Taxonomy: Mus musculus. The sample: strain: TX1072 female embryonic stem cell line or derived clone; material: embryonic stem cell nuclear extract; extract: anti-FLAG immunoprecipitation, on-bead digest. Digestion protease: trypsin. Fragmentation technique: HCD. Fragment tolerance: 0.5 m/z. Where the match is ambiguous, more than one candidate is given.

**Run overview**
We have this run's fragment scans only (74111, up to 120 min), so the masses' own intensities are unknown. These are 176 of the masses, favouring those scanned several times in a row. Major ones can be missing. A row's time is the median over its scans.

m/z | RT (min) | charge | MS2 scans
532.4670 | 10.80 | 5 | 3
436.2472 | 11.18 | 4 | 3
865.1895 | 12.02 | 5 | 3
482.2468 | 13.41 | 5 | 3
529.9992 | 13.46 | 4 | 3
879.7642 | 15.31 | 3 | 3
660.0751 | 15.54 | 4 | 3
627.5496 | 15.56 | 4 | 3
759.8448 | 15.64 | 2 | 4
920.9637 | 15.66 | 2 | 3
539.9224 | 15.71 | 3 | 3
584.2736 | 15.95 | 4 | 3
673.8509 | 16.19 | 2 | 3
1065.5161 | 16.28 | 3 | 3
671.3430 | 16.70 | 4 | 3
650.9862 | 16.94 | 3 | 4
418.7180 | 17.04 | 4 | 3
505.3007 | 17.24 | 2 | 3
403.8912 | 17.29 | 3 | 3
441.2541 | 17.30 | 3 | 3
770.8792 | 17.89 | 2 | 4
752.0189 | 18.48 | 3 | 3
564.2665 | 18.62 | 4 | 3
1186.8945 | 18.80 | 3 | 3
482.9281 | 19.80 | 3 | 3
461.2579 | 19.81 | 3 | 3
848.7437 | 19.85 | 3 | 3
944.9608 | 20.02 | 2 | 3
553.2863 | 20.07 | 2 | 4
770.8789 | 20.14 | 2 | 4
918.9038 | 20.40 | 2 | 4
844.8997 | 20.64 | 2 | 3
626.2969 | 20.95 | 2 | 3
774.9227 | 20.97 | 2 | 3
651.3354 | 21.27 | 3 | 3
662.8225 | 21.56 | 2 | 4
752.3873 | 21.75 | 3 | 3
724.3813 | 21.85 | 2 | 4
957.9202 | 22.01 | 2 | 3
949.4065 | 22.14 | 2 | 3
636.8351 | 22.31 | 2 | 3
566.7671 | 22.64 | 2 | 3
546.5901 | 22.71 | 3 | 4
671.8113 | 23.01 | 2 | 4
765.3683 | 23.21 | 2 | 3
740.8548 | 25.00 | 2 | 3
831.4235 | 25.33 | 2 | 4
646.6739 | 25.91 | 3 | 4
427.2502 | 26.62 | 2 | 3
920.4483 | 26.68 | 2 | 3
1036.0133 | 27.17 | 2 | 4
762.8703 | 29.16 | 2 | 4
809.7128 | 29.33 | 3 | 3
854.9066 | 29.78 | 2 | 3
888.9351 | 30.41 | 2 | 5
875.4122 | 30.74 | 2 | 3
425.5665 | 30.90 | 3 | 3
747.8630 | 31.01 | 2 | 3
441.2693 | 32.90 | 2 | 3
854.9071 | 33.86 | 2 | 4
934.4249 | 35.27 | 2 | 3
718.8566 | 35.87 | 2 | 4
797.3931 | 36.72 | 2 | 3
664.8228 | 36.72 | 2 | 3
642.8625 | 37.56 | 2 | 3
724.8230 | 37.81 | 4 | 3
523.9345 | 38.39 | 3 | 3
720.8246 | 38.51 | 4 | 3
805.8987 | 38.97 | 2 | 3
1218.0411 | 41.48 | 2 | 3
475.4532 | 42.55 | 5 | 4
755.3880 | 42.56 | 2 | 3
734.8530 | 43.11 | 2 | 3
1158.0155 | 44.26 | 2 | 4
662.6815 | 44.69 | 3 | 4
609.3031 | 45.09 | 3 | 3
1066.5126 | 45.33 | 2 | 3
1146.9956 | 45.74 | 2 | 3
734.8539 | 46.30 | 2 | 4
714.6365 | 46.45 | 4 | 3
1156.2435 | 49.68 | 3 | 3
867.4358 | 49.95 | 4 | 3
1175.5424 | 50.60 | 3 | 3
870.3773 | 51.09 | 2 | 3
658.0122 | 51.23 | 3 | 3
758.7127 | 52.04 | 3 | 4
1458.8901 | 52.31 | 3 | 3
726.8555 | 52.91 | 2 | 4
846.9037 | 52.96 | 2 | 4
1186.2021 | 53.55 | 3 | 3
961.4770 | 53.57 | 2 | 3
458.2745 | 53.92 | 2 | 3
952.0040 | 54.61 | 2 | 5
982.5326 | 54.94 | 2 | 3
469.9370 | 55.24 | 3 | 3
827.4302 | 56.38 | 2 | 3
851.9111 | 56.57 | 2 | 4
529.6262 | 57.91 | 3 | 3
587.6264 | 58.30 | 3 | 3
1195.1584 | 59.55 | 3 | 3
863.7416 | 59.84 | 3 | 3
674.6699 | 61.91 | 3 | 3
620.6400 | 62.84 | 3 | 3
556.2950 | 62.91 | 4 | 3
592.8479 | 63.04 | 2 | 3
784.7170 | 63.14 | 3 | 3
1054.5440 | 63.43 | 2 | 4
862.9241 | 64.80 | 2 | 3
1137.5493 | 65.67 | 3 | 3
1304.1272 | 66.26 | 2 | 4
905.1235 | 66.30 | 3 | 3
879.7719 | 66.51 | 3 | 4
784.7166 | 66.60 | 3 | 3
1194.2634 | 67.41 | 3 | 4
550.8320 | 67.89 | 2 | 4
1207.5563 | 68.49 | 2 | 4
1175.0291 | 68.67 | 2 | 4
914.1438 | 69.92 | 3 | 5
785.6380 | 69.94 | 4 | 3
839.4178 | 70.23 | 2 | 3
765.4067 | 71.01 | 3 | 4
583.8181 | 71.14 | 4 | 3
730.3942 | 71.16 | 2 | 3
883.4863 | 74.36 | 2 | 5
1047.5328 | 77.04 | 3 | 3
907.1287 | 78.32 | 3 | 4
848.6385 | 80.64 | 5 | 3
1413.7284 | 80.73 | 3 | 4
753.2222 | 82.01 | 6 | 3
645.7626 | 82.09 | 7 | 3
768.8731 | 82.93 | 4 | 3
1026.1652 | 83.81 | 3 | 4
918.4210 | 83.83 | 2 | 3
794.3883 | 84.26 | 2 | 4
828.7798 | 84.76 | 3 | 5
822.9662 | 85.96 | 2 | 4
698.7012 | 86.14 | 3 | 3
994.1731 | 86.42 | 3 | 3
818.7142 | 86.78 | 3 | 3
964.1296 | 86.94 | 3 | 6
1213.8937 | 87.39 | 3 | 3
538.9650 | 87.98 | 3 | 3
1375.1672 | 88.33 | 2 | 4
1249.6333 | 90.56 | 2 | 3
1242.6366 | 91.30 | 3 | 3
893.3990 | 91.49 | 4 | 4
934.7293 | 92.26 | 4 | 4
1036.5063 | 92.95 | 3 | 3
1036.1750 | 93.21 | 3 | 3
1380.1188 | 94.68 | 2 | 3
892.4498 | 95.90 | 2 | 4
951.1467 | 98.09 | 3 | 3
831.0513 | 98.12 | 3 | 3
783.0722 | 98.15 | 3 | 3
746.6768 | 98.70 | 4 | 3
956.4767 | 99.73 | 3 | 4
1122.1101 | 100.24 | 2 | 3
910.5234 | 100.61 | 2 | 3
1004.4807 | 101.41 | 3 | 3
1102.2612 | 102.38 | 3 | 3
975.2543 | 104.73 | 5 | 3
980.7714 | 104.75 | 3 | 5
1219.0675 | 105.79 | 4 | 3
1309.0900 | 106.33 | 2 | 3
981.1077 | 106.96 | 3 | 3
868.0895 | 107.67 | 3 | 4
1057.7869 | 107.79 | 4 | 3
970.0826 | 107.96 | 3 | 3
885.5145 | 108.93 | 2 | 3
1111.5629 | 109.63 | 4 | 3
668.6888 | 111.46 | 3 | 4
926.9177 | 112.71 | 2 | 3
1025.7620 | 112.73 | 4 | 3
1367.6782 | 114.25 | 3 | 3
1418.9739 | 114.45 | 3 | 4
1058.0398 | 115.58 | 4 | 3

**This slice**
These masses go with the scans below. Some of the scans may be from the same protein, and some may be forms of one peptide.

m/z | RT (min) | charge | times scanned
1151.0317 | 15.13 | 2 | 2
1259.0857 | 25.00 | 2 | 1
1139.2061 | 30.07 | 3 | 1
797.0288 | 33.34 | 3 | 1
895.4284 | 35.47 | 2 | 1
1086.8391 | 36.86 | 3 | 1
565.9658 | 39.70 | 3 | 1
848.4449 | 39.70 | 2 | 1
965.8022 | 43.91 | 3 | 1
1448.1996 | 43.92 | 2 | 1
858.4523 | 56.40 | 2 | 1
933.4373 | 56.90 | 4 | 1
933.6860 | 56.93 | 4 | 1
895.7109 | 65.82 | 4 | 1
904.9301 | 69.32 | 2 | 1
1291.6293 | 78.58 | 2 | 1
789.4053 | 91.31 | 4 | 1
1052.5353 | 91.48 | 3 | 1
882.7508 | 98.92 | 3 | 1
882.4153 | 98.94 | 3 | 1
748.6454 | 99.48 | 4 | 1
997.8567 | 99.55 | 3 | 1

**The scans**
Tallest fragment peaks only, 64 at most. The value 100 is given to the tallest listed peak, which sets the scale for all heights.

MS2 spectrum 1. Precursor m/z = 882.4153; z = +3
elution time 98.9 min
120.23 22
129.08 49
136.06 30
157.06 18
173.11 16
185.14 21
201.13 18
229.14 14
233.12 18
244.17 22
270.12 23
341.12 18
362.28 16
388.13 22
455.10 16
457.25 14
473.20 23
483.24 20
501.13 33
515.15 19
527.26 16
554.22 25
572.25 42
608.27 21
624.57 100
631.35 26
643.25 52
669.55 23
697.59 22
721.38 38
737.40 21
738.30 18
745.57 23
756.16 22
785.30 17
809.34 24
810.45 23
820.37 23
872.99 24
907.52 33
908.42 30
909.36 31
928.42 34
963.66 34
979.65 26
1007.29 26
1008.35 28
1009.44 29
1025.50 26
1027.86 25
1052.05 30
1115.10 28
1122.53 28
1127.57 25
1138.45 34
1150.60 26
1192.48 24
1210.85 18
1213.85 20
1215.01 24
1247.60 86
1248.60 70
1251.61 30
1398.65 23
Peptide call: MKTTMDLMEGLFPGDASVLMDSGAK
Est. probability: 90%
Peak identities: immonium F 120.23, y_1-H2O 129.08, y_2-NH3 201.13, y_4 362.28, y_6 608.27, y_13^2 624.57, y_7 721.38, y_15-H2O^2 745.57, y_8 820.37, y_9 907.52, b_10 1138.45, y_12 1150.60, b_23^2 1215.01, y_13 1247.60, y_13 13C 1248.60, b_11 1251.61, b_12 1398.65

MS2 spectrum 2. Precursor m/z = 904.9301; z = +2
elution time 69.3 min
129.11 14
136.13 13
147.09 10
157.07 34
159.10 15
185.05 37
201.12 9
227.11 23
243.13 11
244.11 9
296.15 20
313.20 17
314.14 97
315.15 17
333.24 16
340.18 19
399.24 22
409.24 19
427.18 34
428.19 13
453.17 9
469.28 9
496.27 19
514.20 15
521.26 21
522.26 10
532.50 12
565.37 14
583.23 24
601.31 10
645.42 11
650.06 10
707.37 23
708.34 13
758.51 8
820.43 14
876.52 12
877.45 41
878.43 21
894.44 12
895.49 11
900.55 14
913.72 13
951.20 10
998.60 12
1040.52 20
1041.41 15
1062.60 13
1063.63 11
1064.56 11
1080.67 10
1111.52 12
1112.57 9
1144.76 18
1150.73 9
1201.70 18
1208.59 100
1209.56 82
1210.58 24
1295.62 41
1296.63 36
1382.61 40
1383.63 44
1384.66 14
Peptide call: SPELSSPAYGLGEGMWK
Est. probability: 99%
Peak identities: y_1-H2O 129.11, immonium Y 136.13, y_1 147.09, a_2 157.07, immonium W 159.10, b_2 185.05, b_3-H2O 296.15, b_3 314.14, y_2 333.24, a_4 399.24, b_4-H2O 409.24, b_4 427.18, b_4 13C 428.19, b_5-H2O 496.27, b_5 514.20, y_4 521.26, y_4 13C 522.26, b_6-H2O 583.23, b_6 601.31, y_6 707.37, y_6 13C 708.34, y_7 820.43, y_8 877.45, y_8 13C 878.43, y_9 1040.52, y_9 13C 1041.41, y_10 1111.52, y_10 13C 1112.57, y_11 1208.59, y_11 13C 1209.56, y_12 1295.62, y_12 13C 1296.63, y_13 1382.61

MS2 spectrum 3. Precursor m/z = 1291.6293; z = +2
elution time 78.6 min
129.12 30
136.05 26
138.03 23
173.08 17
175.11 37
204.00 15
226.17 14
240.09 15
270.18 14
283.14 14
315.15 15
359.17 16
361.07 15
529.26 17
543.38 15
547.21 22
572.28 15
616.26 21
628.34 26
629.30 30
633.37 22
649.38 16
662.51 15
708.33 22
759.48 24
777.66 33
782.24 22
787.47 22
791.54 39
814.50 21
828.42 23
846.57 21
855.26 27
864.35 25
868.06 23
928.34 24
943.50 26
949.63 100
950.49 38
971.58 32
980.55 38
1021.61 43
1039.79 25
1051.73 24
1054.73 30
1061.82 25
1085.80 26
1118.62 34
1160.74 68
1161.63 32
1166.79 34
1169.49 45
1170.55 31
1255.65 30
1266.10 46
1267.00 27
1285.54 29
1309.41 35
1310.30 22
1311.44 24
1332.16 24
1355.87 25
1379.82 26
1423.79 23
Peptide call: MKTPENLEEPSATPNPSRTPTER
Est. probability: 90%
Peak identities: y_1 175.11, b_3 361.07, y_11^2 628.34, y_6 759.48, b_7 814.50, y_7-H2O 828.42, y_7 846.57, y_8 or b_8 943.50, b_10 1169.49, b_10 13C 1170.55, y_11 1255.65

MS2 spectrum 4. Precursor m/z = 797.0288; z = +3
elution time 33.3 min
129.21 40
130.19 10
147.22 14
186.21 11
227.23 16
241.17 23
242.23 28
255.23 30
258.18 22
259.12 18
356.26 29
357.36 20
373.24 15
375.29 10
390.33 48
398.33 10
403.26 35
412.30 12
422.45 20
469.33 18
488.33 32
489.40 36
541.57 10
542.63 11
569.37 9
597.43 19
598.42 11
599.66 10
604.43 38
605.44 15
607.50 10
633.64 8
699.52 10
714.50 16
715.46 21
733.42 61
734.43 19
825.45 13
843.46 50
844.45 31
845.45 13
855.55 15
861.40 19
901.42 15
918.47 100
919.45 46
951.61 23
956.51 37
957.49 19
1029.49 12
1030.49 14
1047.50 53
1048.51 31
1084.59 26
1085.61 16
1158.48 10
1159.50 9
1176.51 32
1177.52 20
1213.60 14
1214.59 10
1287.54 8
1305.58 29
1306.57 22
Peptide call: IKDMPEELQEEEGQEDVNEK
Est. probability: 99%
Peak identities: y_1-H2O 129.21, y_1 147.22, b_2 242.23, y_2-H2O 258.18, y_3-NH3 373.24, y_3 390.33, b_7^2 422.45, b_4 488.33, y_4 489.40, y_5 604.43, y_5 13C 605.44, b_10^2 607.50, b_6 714.50, y_6-H2O 715.46, y_6 733.42, y_6 13C 734.43, b_7-H2O 825.45, b_7 843.46, b_7 13C 844.45, y_7 861.40, y_8-NH3 901.42, y_8 918.47, y_8 13C 919.45, y_16^2 951.61, b_8 956.51, b_8 13C 957.49, y_9-H2O 1029.49, y_9-NH3 1030.49, y_9 1047.50, y_9 13C 1048.51, b_9 1084.59, b_9 13C 1085.61, y_10 1176.51, y_10 13C 1177.52, b_10 1213.60, b_10 13C 1214.59, y_11-H2O 1287.54, y_11 1305.58, y_11 13C 1306.57

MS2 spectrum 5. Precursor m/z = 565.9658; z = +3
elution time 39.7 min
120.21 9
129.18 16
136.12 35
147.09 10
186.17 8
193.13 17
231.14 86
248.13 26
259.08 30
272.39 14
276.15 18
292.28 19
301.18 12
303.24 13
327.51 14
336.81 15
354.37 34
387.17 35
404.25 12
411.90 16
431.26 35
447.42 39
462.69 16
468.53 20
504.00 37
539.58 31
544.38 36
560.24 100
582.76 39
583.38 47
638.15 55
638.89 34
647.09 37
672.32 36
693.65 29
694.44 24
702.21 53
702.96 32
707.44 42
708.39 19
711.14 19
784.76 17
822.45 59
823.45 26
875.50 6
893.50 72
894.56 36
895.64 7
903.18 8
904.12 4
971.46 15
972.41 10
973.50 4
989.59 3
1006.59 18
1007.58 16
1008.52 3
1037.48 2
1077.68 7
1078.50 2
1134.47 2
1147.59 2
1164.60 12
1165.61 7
Peptide call: QFQQSALADYIQRK
Est. probability: 99%
Peak identities: immonium F 120.21, y_1-H2O 129.18, immonium Y 136.12, y_1 147.09, a_2 248.13, b_2-NH3 259.08, b_2 276.15, y_2 303.24, y_5^2 354.37, b_3-NH3 387.17, b_3 404.25, y_6^2 411.90, y_3 431.26, y_7^2 447.42, y_8^2 504.00, y_9^2 539.58, y_4 544.38, p-H2O^3 560.24, y_10^2 582.76, y_11^2 647.09, b_6-H2O 672.32, y_5 707.44, y_5 13C 708.39, y_12^2 711.14, y_13^2 784.76, y_6 822.45, y_6 13C 823.45, y_7-H2O 875.50, y_7 893.50, y_7 13C 894.56, b_9-H2O 971.46, b_9-H2O 13C 972.41, y_8 1006.59, y_9 1077.68, y_9 13C 1078.50, b_10-H2O 1134.47, y_10-NH3 1147.59, y_10 1164.60, y_10 13C 1165.61

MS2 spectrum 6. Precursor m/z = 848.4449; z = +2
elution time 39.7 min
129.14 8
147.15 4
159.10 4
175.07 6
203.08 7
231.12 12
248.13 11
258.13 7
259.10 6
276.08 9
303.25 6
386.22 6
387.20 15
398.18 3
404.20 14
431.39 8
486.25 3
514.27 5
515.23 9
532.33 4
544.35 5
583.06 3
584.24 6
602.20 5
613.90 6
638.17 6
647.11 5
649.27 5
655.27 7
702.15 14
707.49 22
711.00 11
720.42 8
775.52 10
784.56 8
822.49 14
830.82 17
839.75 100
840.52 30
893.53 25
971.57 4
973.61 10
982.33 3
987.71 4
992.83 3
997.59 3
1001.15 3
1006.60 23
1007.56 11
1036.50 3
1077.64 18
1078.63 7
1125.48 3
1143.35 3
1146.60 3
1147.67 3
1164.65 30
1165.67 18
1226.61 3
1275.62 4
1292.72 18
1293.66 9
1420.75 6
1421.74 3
Same neutral mass as scan 5, at another charge and at about the same time. Recurring here: that scan's y_7, y_8, y_9, y_10, y_10^2, y_11^2, y_12^2 and y_13^2.
Peptide call: QFQQSALADYIQRK
Est. probability: 99%
Peak identities: y_1-H2O 129.14, y_1 147.15, a_2 248.13, b_2-H2O 258.13, b_2 276.08, y_2 303.25, b_3-H2O 386.22, b_3-NH3 387.20, b_3 404.20, y_3 431.39, b_4-H2O 514.27, b_4-NH3 515.23, b_4 532.33, y_4 544.35, y_10^2 583.06, b_5-NH3 602.20, y_11^2 647.11, y_12-H2O^2 702.15, y_5 707.49, y_12^2 711.00, y_13^2 784.56, y_6 822.49, p-H2O^2 839.75, y_7 893.53, b_9-H2O 971.57, y_8 1006.60, y_8 13C 1007.56, y_9 1077.64, y_9 13C 1078.63, y_10-H2O 1146.60, y_10 1164.65, y_10 13C 1165.67, y_11-NH3 1275.62, y_11 1292.72, y_11 13C 1293.66, y_12 1420.75, y_12 13C 1421.74

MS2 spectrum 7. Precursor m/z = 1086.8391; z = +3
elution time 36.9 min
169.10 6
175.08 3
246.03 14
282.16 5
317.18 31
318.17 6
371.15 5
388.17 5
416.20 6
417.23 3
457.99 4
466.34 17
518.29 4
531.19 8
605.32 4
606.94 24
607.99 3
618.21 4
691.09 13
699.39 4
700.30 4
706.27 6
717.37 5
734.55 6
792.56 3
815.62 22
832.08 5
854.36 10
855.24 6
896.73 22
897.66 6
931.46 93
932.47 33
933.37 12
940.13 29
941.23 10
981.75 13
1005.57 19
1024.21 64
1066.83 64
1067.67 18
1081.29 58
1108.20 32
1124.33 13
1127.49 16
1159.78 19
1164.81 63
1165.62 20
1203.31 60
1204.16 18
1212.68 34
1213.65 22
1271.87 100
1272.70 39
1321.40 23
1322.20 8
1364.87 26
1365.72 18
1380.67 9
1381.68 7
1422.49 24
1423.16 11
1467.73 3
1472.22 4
Peptide call: MNAVDSVHSADSRYEESPAPALPQTSGASQR
Est. probability: 99%
Peak identities: y_1 175.08, b_2 246.03, b_3 317.18, a_4 388.17, b_4 416.20, y_9^2 466.34, y_5 518.29, b_5 531.19, y_6 605.32, y_12^2 606.94, b_6 618.21, y_14^2 691.09, b_7-H2O 699.39, y_7 706.27, b_7 717.37, y_15^2 734.55, b_15^2 832.08, b_8 854.36, b_8 13C 855.24, b_16^2 896.73, y_9 931.46, y_9 13C 932.47, b_17^2 940.13, y_28^3 981.75, y_29^3 1005.57, b_19^2 1024.21, y_20^2 1066.83, p-H2O^3 1081.29, b_21^2 1108.20, y_21^2 1124.33, b_11 1127.49, y_22^2 1159.78, b_22^2 1164.81, y_23^2 1203.31, y_12 1212.68, y_12 13C 1213.65, y_24^2 1271.87, y_25^2 1321.40, y_26^2 1364.87, y_14 1380.67, y_14 13C 1381.68, y_27^2 1422.49, y_15 1467.73

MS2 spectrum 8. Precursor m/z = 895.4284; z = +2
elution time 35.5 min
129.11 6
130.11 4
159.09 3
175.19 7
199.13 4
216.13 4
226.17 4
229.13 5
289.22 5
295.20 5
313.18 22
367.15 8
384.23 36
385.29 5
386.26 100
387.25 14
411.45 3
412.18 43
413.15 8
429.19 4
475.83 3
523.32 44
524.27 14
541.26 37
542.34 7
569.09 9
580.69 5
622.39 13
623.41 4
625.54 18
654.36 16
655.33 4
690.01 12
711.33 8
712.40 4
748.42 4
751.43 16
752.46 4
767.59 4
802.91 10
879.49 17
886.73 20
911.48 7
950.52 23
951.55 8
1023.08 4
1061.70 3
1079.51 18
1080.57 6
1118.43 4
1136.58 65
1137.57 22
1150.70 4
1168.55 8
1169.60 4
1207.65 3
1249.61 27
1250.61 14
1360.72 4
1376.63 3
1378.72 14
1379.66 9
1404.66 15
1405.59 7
Peptide call: (pyro)-QSNVELGEAQEVHPGGR
Est. probability: 99%
Peak identities: y_1 175.19, b_2 199.13, y_3 289.22, b_3-H2O 295.20, b_3 313.18, a_4 384.23, y_4 386.26, y_4 13C 387.25, b_4 412.18, b_4 13C 413.15, y_9^2 475.83, y_5 523.32, b_5 541.26, b_5 13C 542.34, y_11^2 569.09, y_6 622.39, y_6 13C 623.41, y_12^2 625.54, b_6 654.36, b_6 13C 655.33, y_13^2 690.01, b_7 711.33, b_7 13C 712.40, y_7 751.43, y_7 13C 752.46, y_8 879.49, p-H2O^2 886.73, b_9 911.48, y_9 950.52, y_9 13C 951.55, y_10-H2O 1061.70, y_10 1079.51, y_10 13C 1080.57, y_11 1136.58, y_11 13C 1137.57, b_11 1168.55, b_11 13C 1169.60, y_12 or b_12-H2O 1249.61, y_13-H2O 1360.72, a_13 1376.63, y_13 1378.72, y_13 13C 1379.66, b_13 1404.66, b_13 13C 1405.59

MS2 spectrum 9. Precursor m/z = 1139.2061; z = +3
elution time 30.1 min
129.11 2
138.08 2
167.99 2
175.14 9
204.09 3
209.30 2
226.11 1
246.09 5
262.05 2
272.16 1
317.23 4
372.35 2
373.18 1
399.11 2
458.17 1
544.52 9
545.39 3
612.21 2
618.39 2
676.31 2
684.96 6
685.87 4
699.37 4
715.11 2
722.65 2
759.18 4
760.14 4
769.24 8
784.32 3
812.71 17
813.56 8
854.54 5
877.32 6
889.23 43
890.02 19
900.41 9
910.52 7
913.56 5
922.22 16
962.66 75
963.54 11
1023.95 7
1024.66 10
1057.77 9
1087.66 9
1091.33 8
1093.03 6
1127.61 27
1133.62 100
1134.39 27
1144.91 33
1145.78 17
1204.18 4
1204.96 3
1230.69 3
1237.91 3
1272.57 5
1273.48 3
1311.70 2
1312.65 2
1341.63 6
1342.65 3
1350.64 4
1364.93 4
Peptide call: MNAVDSVHSADSRYEESPAPALPQTSGASQRR selected as M+1
Est. probability: 35%
Peak identities: y_1 175.14, b_2 246.09, b_3 317.23, y_10^2 544.52, b_6 618.39, y_13^2 684.96, b_7-H2O 699.37, y_15^2 769.24, y_16^2 812.71, b_8 854.54, y_17^2 877.32, y_25^3 900.41, a_9 913.56, b_19^2 1023.95, y_10 1087.66, b_11 1127.61, y_21^2 1144.91, b_23-H2O^2 1204.18, y_23^2 1237.91

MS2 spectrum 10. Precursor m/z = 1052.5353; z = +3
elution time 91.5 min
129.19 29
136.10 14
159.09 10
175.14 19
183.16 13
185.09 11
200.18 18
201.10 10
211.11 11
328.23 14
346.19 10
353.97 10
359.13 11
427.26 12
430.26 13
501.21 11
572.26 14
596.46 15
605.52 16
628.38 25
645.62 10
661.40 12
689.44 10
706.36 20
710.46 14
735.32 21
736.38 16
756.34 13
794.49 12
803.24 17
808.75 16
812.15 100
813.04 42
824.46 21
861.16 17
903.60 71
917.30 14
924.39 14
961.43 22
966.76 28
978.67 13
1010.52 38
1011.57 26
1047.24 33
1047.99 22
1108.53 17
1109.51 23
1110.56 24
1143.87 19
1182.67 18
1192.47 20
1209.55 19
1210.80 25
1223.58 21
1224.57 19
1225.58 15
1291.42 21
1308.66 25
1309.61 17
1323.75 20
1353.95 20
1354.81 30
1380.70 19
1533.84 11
Peptide call: YNREGDLLFTVAKDPIVN(deam)VWYSVNGER
Est. probability: 75%
Other contenders: YNREGDLLFTVAKDPIVNVWYSVNGER selected as M+1 10%
Peak identities for the first candidate: immonium Y 136.10, immonium W 159.09, y_1 175.14, b_10^2 605.52, y_6 661.40, b_6 735.32, b_14^2 812.15, y_7 824.46, b_16^2 917.30, y_16^2 924.39, b_8 961.43, b_17^2 966.76, y_8 1010.52, y_8 13C 1011.57, b_9 1108.53, y_9 1109.51, b_10 1209.55, y_10 1224.57, y_10 13C 1225.58, b_11 1308.66, b_11 13C 1309.61, y_11 1323.75, y_13 1533.84

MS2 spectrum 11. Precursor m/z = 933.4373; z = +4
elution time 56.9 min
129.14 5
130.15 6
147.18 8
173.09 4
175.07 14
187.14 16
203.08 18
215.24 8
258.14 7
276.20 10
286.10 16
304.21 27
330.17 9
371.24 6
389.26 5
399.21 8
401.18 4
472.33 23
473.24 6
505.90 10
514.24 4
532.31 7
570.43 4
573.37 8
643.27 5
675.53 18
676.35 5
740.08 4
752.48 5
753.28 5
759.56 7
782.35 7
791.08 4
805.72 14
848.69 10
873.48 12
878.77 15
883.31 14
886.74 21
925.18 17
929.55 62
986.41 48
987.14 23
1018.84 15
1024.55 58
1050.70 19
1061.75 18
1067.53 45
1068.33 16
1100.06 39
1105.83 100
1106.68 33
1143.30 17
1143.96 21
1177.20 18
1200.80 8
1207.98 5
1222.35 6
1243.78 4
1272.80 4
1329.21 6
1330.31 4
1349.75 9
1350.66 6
Peptide call: MATLDENGNQNEASRPGFAFCQPLEHNSVTPVEK
Est. probability: 99%
Peak identities: y_1-H2O 129.14, y_1-NH3 130.15, y_1 147.18, a_2 175.07, b_2 203.08, y_2-H2O 258.14, y_2 276.20, b_3-H2O 286.10, b_3 304.21, a_4 389.26, b_4-H2O 399.21, y_4 472.33, y_4 13C 473.24, y_9^2 505.90, b_5-H2O 514.24, b_5 532.31, y_10^2 570.43, y_5 573.37, b_6-H2O 643.27, y_12^2 675.53, y_7 759.56, y_14^2 791.08, y_22^3 805.72, y_23^3 848.69, y_8 873.48, y_24^3 886.74, y_27^3 986.41, y_28^3 1024.55, y_19^2 1050.70, y_30^3 1105.83, y_31^3 1143.30, y_32^3 1177.20, y_33^3 1200.80, y_22^2 1207.98, y_24^2 1329.21, y_12 1349.75, y_12 13C 1350.66

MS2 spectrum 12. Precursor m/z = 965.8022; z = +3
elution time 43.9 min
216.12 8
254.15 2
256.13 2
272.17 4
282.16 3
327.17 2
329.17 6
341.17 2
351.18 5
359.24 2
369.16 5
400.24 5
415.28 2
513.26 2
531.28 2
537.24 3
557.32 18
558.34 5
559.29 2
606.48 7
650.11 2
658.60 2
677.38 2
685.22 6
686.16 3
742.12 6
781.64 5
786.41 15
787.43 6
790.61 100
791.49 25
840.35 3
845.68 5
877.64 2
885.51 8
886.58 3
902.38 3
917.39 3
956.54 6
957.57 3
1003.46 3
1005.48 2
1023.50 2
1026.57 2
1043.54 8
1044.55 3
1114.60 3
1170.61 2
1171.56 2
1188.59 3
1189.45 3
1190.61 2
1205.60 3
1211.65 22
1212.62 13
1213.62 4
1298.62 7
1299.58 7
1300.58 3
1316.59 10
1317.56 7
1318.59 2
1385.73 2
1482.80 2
Peptide call: SQLAMDQQTGQQPPSSPASAVTQPTSPR
Est. probability: 99%
Peak identities: b_2 216.12, y_2-H2O 254.15, y_2 272.17, b_3 329.17, y_3-H2O 341.17, y_3 359.24, b_4 400.24, b_5 531.28, y_5 557.32, y_5 13C 558.34, y_12^2 606.48, y_15^2 742.12, y_7 786.41, y_7 13C 787.43, y_16^2 790.61, y_8 885.51, y_8 13C 886.58, b_8 902.38, y_9 956.54, y_9 13C 957.57, b_9 1003.46, y_10 1043.54, y_10 13C 1044.55, y_11 1114.60, b_11-NH3 1171.56, b_11 1188.59, y_12 1211.65, y_12 13C 1212.62, b_12-NH3 1299.58, b_12-NH3 13C 1300.58, b_12 1316.59, b_12 13C 1317.56, y_14 1385.73, y_15 1482.80

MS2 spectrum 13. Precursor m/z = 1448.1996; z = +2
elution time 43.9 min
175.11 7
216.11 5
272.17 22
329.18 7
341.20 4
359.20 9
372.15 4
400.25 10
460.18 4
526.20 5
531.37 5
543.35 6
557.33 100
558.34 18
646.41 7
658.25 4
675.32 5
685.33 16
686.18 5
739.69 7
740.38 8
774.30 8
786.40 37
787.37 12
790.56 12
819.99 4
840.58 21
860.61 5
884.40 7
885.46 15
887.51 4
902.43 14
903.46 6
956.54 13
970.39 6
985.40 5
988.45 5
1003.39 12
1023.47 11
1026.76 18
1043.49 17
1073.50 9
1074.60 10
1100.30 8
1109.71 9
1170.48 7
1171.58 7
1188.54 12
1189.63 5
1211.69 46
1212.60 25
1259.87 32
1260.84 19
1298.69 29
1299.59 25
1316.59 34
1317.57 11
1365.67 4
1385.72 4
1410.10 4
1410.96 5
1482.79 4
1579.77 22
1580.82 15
Same neutral mass as scan 12, at another charge and at about the same time. The peaks in common include that scan's y_3, y_5, y_7, y_8, y_9, y_12, y_15 and y_16^2.
Peptide call: SQLAMDQQTGQQPPSSPASAVTQPTSPR
Est. probability: 99%
Peak identities: y_1 175.11, b_2 216.11, y_2 272.17, b_3 329.18, y_3-H2O 341.20, y_3 359.20, a_4 372.15, b_4 400.25, y_4 460.18, b_5 531.37, y_5 557.33, y_5 13C 558.34, b_6 646.41, y_6 685.33, y_6 13C 686.18, b_7 774.30, y_7 786.40, y_7 13C 787.37, y_16^2 790.56, b_8-H2O 884.40, y_8 885.46, b_8 902.43, b_8 13C 903.46, y_9 956.54, b_9-H2O 985.40, y_20-H2O^2 988.45, b_9 1003.39, b_10-NH3 or y_10 1043.49, b_11-H2O 1170.48, b_11 1188.54, b_11 13C 1189.63, y_12 1211.69, y_12 13C 1212.60, y_13 1298.69, b_12 1316.59, b_12 13C 1317.57, y_15 1482.79, y_16 1579.77, y_16 13C 1580.82

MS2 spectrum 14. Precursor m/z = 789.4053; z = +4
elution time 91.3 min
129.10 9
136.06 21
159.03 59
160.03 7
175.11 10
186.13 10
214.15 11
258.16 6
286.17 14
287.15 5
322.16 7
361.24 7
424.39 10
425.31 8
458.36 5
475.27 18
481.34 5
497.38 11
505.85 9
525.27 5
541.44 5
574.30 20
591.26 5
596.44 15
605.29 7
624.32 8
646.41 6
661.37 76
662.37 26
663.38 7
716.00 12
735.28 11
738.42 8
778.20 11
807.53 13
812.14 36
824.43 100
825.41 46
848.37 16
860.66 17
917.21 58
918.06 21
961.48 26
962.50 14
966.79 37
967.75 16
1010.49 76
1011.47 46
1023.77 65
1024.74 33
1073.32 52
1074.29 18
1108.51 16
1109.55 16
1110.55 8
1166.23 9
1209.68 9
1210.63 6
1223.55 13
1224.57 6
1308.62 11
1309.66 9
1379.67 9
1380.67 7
Peptide call: YNREGDLLFTVAKDPIVNVWYSVNGER
Est. probability: 99%
Peak identities: immonium Y 136.06, immonium W 159.03, y_1 175.11, y_2-H2O 286.17, y_3 361.24, y_4-NH3 458.36, y_4 475.27, b_8^2 481.34, y_8^2 505.85, y_5 574.30, b_10^2 605.29, y_6 661.37, y_6 13C 662.37, b_19^3 716.00, b_6 735.28, y_21^3 807.53, b_14^2 812.14, y_7 824.43, y_7 13C 825.41, b_7 848.37, b_15^2 860.66, b_16^2 917.21, b_8 961.48, b_8 13C 962.50, b_17^2 966.79, y_8 1010.49, y_8 13C 1011.47, b_18^2 1023.77, b_19^2 1073.32, b_9 1108.51, y_9 1109.55, y_9 13C 1110.55, b_20^2 1166.23, b_10 1209.68, y_10 1223.55, y_10 13C 1224.57, b_11 1308.62, b_11 13C 1309.66, b_12 1379.67, b_12 13C 1380.67

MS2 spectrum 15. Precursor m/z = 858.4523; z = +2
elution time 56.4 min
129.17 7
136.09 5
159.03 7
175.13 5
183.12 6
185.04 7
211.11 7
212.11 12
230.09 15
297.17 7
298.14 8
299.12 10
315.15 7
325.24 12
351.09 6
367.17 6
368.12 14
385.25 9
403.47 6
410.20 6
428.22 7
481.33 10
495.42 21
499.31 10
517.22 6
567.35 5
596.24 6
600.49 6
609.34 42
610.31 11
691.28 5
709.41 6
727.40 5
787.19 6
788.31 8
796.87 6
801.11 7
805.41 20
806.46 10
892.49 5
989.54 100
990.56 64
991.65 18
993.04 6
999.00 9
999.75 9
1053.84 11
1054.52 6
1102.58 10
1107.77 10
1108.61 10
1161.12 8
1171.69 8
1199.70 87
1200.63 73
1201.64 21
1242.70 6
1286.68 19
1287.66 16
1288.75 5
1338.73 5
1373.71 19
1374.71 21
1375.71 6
Peptide call: AASLSSPLPSPVPSSYR
Est. probability: 99%
Peak identities: immonium Y 136.09, y_1 175.13, b_3-H2O 212.11, b_3 230.09, a_4 315.15, b_4-H2O 325.24, y_9^2 495.42, b_6-H2O 499.31, b_6 517.22, b_7-H2O 596.24, y_11^2 600.49, y_5 609.34, y_5 13C 610.31, y_6-NH3 691.28, b_8-H2O 709.41, b_8 727.40, y_7 805.41, y_8 892.49, y_9 989.54, y_9 13C 990.56, y_10 1102.58, b_12 1107.77, y_11 1199.70, y_11 13C 1200.63, y_12 1286.68, y_12 13C 1287.66, y_13 1373.71

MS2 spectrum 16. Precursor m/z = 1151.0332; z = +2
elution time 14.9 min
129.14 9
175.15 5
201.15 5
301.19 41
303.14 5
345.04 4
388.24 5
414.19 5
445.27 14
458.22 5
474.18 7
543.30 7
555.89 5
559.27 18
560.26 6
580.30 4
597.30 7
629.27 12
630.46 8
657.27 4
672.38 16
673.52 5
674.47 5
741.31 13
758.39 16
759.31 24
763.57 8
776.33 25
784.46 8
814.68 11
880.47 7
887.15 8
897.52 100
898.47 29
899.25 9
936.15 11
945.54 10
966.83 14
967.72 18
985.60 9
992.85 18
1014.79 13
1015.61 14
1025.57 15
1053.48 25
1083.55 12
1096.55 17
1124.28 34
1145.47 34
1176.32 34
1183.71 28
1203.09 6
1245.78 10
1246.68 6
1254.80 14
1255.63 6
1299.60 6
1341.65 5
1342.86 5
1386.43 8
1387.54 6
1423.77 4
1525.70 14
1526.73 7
Peptide call: GSEAESNTPSSASAQPQLNGSPGK
Est. probability: 99%
Peak identities: y_1-H2O 129.14, y_3 301.19, b_4 345.04, y_4 388.24, y_5 445.27, b_5 474.18, b_6-H2O 543.30, y_6 559.27, y_6 13C 560.26, b_7-H2O 657.27, y_7 672.38, y_7 13C 673.52, b_8-H2O 758.39, b_8-NH3 759.31, y_16^2 763.57, b_8 776.33, y_9-NH3 880.47, y_9 897.52, y_9 13C 898.47, y_21^2 1014.79, y_10 1025.57, y_11 1096.55, y_12 1183.71, y_13 1254.80, y_13 13C 1255.63, y_14 1341.65, y_16 1525.70, y_16 13C 1526.73

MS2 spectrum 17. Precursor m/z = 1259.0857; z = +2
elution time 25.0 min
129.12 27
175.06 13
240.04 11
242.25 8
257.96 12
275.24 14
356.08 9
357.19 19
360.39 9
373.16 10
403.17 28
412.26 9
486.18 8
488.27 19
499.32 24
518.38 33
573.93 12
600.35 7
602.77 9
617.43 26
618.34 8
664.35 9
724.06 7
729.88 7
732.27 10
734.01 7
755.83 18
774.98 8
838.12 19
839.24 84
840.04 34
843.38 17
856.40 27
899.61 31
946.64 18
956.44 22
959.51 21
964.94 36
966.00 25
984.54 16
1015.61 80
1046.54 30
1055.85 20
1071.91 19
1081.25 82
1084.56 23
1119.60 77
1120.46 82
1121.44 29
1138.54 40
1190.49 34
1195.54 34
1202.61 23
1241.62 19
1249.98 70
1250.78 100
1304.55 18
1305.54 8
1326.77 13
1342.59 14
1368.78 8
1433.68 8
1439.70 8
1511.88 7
Compared with scan 4, the neutral mass is about 128.09 Da heavier. Recurring here: that scan's b_2, b_4, b_7, b_8 and b_9. Moved by the same mass: scan 4's y_1 to 275.24 (y_2 here), y_3 to 518.38 (y_4 here), y_4 to 617.43 (y_5 here), y_5 to 732.27 (y_6 here), y_8 to 1046.54 (y_9 here).
Peptide call: IKDMPEELQEEEGQEDVNEKK
Est. probability: 99%
Peak identities: y_1-H2O 129.12, b_2 242.25, y_2 275.24, b_3 357.19, b_4 488.27, y_4 518.38, y_5-NH3 600.35, y_5 617.43, y_5 13C 618.34, y_6 732.27, y_14^2 838.12, b_7 843.38, b_8 956.44, y_17^2 1015.61, y_9 1046.54, y_18^2 1081.25, b_9 1084.56, y_19^2 1138.54, b_10-H2O 1195.54, y_20^2 1202.61, p-H2O^2 1249.98, y_11 1304.55, y_11 13C 1305.54, b_11 1342.59, y_12 1433.68, b_13-NH3 1511.88

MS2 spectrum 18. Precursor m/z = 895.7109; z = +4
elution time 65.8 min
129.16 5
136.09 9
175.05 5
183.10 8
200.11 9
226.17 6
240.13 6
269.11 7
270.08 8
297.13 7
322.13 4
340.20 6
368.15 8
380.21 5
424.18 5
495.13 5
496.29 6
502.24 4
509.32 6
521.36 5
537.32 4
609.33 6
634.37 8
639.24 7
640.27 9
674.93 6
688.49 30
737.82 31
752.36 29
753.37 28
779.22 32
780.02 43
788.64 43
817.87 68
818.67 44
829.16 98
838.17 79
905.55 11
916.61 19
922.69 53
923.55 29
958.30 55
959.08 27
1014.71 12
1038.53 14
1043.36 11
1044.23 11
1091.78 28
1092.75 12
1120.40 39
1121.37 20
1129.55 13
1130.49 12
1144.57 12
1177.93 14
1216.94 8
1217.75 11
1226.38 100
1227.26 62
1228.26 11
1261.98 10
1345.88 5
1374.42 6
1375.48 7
Peptide call: AQSAYLQAGPAAPDGPGLASACSLSSLREPEALPRK
Est. probability: 90%
Peak identities: y_1-H2O 129.16, immonium Y 136.09, b_2-NH3 183.10, b_2 200.11, b_3-H2O 269.11, b_3-NH3 270.08, b_4-H2O 340.20, y_4-NH3 496.29, b_5 521.36, b_6 634.37, y_24^3 817.87, y_28^3 916.61, y_17^2 922.69, y_18^2 958.30, y_19^2 1014.71, y_20^2 or b_23^2 1043.36, y_21^2 1091.78, y_22^2 1120.40, b_12 1129.55, y_23^2 or b_26-H2O^2 1177.93, y_24^2 1226.38, y_25^2 1261.98, y_27^2 1345.88, y_28^2 1374.42

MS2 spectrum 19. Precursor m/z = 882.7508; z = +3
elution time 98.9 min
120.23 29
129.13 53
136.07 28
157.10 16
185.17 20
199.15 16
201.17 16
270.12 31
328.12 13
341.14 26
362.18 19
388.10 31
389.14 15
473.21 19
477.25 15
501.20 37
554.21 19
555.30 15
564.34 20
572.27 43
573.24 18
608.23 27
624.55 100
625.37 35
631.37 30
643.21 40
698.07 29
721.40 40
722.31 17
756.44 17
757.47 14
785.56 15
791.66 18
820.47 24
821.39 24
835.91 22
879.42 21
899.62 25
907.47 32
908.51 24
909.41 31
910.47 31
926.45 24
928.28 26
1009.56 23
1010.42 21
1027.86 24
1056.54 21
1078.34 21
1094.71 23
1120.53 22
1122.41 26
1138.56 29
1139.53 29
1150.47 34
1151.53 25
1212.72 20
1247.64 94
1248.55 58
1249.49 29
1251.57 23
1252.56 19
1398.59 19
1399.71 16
Peptide call: MKTTMDLMEGLFPGDASVLMDSGAK selected as M+1
Est. probability: 90%
Peak identities: immonium F 120.23, y_1-H2O 129.13, y_2-NH3 201.17, y_4 362.18, y_5 477.25, y_6 608.23, y_13^2 624.55, y_14^2 698.07, y_7 721.40, y_7 13C 722.31, y_8 820.47, b_7 821.39, y_9 907.47, b_10-H2O 1120.53, b_10 1138.56, y_12 1150.47, y_12 13C 1151.53, y_13 1247.64, y_13 13C 1248.55, b_11 1251.57, b_11 13C 1252.56, b_12 1398.59, b_12 13C 1399.71

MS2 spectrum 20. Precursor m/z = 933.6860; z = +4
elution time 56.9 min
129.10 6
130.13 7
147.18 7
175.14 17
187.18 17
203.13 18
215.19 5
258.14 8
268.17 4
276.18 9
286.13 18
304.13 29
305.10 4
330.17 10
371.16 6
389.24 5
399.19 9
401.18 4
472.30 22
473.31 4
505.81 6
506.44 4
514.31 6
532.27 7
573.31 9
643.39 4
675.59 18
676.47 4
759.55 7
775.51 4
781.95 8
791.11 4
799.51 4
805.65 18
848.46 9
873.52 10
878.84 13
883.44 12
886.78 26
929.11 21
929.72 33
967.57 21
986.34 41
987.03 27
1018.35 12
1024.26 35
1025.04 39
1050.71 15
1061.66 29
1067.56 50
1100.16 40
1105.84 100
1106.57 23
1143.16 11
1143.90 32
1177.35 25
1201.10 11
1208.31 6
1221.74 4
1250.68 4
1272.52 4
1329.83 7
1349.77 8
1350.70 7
Peptide call: MATLDENGNQNEASRPGFAFCQPLEHNSVTPVEK selected as M+1
Est. probability: 45%
Other contenders: MATLDENGNQNEASRPGFAFCQ(deam)PLEHNSVTPVEK 10%; MATLDENGNQN(deam)EASRPGFAFCQPLEHNSVTPVEK 10%; MATLDEN(deam)GNQNEASRPGFAFCQPLEHNSVTPVEK 5%
Peak identities for the first candidate: y_1-H2O 129.10, y_1-NH3 130.13, y_1 147.18, a_2 175.14, b_2 203.13, y_2-H2O 258.14, y_2 276.18, b_3-H2O 286.13, b_3 304.13, a_4 389.24, b_4-H2O 399.19, y_4 472.30, y_4 13C 473.31, y_9^2 505.81, b_5-H2O 514.31, b_5 532.27, y_5 573.31, y_12^2 675.59, y_7 759.55, b_7 775.51, y_21^3 781.95, y_14^2 791.11, y_22^3 805.65, y_23^3 848.46, y_8 873.52, y_24^3 886.78, y_27^3 986.34, y_28^3 1024.26, y_19^2 1050.71, y_30^3 1105.84, y_32^3 1177.35, y_23^2 1272.52, y_12 1349.77, y_12 13C 1350.70

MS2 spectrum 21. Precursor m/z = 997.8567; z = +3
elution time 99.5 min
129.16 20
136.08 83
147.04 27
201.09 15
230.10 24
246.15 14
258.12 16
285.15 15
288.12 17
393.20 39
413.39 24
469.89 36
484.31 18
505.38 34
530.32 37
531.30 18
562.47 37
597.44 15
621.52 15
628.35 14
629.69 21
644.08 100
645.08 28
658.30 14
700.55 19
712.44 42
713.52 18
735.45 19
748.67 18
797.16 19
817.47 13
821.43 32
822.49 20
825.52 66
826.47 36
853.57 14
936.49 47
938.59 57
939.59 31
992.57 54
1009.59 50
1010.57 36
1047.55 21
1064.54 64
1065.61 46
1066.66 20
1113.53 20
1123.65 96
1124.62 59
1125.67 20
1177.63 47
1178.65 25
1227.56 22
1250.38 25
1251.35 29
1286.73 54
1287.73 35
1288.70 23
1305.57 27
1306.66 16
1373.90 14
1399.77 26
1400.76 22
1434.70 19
Peptide call: ERVVLDILANYLSAEQLQDYQHFVK
Est. probability: 99%
Peak identities: y_1-H2O 129.16, immonium Y 136.08, y_1 147.04, y_2 246.15, a_2 258.12, y_3 393.20, b_7^2 413.39, b_8^2 469.89, b_4 484.31, b_9^2 505.38, y_4 530.32, y_4 13C 531.30, b_10^2 562.47, b_5 597.44, b_11^2 644.08, y_5 658.30, b_12^2 700.55, b_6 712.44, b_6 13C 713.52, y_13^2 797.16, y_6 821.43, y_6 13C 822.49, b_7 825.52, b_7 13C 826.47, y_14^2 853.57, y_7 936.49, b_8 938.59, b_8 13C 939.59, b_9 1009.59, b_9 13C 1010.57, y_8-NH3 1047.55, y_8 1064.54, y_8 13C 1065.61, b_10 1123.65, b_10 13C 1124.62, y_9 1177.63, y_9 13C 1178.65, b_11 1286.73, b_11 13C 1287.73, y_10 1305.57, y_10 13C 1306.66, b_23^2 1373.90, b_12 1399.77, b_12 13C 1400.76, y_11 1434.70

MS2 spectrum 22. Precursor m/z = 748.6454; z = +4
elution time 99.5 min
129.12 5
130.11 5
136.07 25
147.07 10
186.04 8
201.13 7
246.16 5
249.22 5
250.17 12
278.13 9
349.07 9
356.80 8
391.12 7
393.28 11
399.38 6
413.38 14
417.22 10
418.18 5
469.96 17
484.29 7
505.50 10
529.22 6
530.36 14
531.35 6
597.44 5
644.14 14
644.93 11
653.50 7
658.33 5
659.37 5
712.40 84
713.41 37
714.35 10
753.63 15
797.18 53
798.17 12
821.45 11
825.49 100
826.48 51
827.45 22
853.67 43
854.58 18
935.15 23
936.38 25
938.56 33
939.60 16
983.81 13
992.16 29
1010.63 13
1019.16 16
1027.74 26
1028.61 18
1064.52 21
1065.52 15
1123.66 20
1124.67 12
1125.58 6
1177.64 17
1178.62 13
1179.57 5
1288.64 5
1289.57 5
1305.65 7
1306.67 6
Same neutral mass as scan 21, at another charge and at about the same time. Shared peaks include that scan's y_5, y_6, y_7, y_8, y_9, y_10, y_13^2 and y_14^2.
Peptide call: ERVVLDILANYLSAEQLQDYQHFVK
Est. probability: 98%
Peak identities: y_1-H2O 129.12, immonium Y 136.07, y_1 147.07, y_2 246.16, b_6^2 356.80, y_3 393.28, b_7^2 413.38, b_8^2 469.96, b_4 484.29, b_9^2 505.50, y_4 530.36, y_4 13C 531.35, b_5 597.44, b_11^2 644.14, y_10^2 653.50, y_5 658.33, b_6 712.40, b_6 13C 713.41, y_12^2 753.63, y_13^2 797.18, y_6 821.45, b_7 825.49, b_7 13C 826.48, y_14^2 853.67, y_15^2 935.15, y_7 936.38, b_8 938.56, b_8 13C 939.60, y_16^2 992.16, y_17^2 1027.74, y_8 1064.52, y_8 13C 1065.52, b_10 1123.66, b_10 13C 1124.67, y_9 1177.64, y_9 13C 1178.62, y_10-NH3 1288.64, y_10-NH3 13C 1289.57, y_10 1305.65, y_10 13C 1306.67

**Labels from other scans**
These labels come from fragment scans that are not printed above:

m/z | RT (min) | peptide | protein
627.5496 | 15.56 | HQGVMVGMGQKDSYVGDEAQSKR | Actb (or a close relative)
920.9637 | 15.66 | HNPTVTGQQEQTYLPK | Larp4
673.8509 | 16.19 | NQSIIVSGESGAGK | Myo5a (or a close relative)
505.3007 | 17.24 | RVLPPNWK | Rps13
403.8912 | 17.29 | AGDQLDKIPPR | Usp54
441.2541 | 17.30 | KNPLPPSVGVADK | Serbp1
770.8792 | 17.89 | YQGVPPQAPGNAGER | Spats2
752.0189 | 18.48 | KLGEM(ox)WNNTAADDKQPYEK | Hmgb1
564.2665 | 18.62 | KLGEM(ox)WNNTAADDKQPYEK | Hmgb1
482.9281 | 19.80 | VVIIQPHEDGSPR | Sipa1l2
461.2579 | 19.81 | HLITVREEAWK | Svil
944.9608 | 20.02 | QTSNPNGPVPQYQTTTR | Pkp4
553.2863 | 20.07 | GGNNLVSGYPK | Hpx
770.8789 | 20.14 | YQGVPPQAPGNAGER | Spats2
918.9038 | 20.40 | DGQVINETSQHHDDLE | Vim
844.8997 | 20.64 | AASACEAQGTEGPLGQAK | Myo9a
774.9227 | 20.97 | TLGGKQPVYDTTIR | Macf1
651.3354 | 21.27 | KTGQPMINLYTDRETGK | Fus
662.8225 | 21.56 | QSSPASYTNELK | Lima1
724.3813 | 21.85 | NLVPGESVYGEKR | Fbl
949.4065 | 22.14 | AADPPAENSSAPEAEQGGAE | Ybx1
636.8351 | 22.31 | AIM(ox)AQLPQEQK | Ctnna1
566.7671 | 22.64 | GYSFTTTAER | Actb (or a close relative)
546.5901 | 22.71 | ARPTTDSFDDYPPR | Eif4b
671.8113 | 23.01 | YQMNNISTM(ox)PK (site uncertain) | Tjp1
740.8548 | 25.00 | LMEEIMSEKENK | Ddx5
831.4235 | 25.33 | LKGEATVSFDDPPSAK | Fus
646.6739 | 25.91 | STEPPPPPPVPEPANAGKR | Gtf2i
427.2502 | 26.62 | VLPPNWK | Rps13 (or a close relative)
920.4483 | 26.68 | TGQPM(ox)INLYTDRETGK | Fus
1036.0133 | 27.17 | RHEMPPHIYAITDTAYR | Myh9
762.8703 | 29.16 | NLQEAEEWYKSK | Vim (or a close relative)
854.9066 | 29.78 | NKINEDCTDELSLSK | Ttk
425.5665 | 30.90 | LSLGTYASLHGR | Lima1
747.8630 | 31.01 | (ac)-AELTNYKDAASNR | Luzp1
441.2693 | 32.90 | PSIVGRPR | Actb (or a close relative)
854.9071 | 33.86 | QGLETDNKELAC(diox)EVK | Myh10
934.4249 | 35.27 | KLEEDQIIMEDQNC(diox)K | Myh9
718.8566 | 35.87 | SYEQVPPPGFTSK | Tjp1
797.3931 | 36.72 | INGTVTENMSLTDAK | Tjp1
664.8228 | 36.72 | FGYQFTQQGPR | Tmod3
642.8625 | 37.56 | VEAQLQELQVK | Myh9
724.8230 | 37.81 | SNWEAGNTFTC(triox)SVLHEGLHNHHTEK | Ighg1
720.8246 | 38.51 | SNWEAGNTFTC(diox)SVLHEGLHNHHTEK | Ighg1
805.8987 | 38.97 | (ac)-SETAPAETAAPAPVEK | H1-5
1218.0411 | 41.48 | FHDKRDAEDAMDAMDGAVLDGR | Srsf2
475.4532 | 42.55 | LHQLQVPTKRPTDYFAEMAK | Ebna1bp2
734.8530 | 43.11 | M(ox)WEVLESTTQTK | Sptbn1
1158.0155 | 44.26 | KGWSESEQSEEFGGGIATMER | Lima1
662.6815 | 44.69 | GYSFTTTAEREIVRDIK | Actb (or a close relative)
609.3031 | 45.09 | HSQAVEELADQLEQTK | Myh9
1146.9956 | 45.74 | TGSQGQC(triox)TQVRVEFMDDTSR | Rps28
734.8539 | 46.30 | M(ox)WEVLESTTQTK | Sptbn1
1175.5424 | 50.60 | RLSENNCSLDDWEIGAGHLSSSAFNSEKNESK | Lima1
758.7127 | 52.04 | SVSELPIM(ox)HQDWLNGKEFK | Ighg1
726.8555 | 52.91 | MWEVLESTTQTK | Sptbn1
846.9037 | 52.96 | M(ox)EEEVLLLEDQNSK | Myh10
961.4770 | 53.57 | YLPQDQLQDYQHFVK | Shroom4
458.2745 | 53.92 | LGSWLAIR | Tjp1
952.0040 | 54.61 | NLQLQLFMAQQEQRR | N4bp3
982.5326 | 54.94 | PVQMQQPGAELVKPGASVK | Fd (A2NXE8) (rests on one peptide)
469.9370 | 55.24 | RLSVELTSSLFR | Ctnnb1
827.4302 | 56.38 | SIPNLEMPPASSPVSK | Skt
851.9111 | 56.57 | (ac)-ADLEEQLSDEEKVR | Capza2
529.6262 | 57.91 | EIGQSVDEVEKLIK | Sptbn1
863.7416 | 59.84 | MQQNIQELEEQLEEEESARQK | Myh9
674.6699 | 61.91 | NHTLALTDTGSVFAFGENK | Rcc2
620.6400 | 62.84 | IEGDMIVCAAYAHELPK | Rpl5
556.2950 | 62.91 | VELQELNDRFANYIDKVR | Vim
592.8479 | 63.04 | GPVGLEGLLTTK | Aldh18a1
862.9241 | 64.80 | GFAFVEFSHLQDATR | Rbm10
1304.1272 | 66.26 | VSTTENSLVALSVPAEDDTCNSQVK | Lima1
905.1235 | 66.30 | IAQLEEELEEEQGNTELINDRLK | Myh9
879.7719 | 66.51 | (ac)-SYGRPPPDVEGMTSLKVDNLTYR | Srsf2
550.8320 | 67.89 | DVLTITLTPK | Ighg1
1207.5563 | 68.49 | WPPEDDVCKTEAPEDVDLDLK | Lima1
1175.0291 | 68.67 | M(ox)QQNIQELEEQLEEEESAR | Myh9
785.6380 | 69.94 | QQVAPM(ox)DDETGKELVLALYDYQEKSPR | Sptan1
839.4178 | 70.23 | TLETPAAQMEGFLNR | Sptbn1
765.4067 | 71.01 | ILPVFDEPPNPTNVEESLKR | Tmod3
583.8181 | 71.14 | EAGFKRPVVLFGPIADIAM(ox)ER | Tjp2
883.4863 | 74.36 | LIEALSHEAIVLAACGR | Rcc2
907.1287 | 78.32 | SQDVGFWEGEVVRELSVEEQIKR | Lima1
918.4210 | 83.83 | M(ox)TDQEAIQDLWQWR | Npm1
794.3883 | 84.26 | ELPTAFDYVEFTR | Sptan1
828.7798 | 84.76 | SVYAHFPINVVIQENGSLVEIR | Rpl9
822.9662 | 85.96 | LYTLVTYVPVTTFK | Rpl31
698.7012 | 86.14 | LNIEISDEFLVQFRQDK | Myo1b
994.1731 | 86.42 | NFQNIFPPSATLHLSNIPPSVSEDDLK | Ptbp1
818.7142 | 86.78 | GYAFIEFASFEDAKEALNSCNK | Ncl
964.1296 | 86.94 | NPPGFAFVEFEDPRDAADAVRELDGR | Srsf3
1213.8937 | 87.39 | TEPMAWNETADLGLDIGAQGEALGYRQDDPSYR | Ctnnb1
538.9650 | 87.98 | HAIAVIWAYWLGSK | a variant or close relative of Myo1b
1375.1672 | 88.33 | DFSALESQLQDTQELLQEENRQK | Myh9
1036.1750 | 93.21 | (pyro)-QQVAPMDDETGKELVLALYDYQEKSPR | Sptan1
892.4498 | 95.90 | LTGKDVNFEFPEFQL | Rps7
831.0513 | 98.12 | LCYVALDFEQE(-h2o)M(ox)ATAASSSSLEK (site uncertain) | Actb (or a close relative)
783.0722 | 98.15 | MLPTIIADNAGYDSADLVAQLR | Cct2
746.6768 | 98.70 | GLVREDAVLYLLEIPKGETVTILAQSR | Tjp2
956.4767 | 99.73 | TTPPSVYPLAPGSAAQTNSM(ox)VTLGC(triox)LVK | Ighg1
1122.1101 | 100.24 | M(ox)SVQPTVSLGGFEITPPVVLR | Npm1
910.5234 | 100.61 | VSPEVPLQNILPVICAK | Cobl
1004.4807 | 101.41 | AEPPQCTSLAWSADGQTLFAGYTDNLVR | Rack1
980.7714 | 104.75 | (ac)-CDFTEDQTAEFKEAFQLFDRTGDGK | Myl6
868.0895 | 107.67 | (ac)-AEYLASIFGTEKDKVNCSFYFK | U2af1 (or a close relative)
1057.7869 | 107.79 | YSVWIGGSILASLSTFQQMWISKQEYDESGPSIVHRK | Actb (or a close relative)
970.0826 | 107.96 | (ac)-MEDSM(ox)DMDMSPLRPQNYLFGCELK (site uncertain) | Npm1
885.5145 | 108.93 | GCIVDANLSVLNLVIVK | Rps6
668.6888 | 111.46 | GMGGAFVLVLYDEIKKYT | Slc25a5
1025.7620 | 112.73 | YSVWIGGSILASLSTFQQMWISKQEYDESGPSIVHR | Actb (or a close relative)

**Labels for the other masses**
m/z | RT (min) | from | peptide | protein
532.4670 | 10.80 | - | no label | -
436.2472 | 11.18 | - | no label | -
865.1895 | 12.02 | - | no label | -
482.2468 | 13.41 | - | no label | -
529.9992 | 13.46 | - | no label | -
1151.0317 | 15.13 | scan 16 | GSEAESNTPSSASAQPQLNGSPGK | Shroom3
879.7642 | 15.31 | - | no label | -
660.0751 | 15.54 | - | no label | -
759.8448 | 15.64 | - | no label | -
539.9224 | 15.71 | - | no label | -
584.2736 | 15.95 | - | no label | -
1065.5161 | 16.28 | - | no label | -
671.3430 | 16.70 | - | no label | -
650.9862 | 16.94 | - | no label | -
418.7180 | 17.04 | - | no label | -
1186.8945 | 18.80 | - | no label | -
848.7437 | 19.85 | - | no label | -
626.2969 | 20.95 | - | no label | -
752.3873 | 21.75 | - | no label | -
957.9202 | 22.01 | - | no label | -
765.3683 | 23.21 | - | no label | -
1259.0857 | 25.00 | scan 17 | IKDMPEELQEEEGQEDVNEKK | Shroom3
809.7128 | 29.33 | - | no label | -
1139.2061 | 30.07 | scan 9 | MNAVDSVHSADSRYEESPAPALPQTSGASQRR selected as M+1 (only a guess) | Shroom3, if the peptide is right
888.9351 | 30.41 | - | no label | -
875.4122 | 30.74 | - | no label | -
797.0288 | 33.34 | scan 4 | IKDMPEELQEEEGQEDVNEK | Shroom3
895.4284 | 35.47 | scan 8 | (pyro)-QSNVELGEAQEVHPGGR | Shroom3
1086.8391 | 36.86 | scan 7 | MNAVDSVHSADSRYEESPAPALPQTSGASQR | Shroom3
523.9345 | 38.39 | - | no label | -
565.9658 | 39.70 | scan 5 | QFQQSALADYIQRK | Shroom3
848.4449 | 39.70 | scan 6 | QFQQSALADYIQRK | Shroom3
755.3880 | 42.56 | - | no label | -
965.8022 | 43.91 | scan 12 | SQLAMDQQTGQQPPSSPASAVTQPTSPR | Shroom3
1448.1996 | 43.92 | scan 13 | SQLAMDQQTGQQPPSSPASAVTQPTSPR | Shroom3
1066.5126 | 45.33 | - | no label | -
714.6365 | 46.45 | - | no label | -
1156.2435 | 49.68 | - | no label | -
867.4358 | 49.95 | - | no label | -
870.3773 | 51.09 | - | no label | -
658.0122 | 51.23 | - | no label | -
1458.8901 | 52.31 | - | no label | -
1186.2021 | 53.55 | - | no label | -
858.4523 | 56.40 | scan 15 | AASLSSPLPSPVPSSYR | a variant or close relative of Shroom3
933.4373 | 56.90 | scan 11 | MATLDENGNQNEASRPGFAFCQPLEHNSVTPVEK | Shroom3
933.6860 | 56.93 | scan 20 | MATLDENGNQNEASRPGFAFCQPLEHNSVTPVEK selected as M+1 (only a guess) | Shroom3, if the peptide is right
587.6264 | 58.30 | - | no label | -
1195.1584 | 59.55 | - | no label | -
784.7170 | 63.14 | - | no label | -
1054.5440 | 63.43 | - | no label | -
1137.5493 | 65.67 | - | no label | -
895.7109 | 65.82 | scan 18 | AQSAYLQAGPAAPDGPGLASACSLSSLREPEALPRK | Shroom3
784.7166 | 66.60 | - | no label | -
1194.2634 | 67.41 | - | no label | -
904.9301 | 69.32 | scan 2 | SPELSSPAYGLGEGMWK | Shroom3
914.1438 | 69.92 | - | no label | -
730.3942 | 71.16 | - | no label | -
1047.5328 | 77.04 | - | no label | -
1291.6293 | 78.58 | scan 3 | MKTPENLEEPSATPNPSRTPTER | Shroom3
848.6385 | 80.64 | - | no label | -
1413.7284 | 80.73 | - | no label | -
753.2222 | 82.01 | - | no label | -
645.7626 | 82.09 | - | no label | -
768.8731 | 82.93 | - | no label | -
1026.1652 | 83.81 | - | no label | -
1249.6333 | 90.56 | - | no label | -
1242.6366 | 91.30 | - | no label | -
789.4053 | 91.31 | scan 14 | YNREGDLLFTVAKDPIVNVWYSVNGER | Eif3i
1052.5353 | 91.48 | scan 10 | YNREGDLLFTVAKDPIVN(deam)VWYSVNGER (modification uncertain) | Eif3i
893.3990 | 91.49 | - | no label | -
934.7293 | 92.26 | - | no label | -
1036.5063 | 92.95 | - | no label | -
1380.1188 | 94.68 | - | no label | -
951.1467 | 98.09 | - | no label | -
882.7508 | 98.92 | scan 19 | MKTTMDLMEGLFPGDASVLMDSGAK selected as M+1 | Shroom3
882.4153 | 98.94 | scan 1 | MKTTMDLMEGLFPGDASVLMDSGAK | Shroom3
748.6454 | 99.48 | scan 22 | ERVVLDILANYLSAEQLQDYQHFVK | Shroom3
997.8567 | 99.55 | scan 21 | ERVVLDILANYLSAEQLQDYQHFVK | Shroom3
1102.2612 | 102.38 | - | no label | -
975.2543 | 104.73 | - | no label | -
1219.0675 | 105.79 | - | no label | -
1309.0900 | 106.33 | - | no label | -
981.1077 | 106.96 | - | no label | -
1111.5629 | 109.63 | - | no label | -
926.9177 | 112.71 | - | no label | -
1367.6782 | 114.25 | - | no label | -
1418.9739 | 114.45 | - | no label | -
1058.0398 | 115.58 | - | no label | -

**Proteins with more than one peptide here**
- Scans 1, 2, 3, 4, 5, 6, 7, 8, 11, 12, 13, 15, 16, 17, 18, 19, 21 and 22: 14 peptides of Protein Shroom3 (Shroom3, Q9QXN0) or of its close relatives. Scans 9 and 20 may belong here too.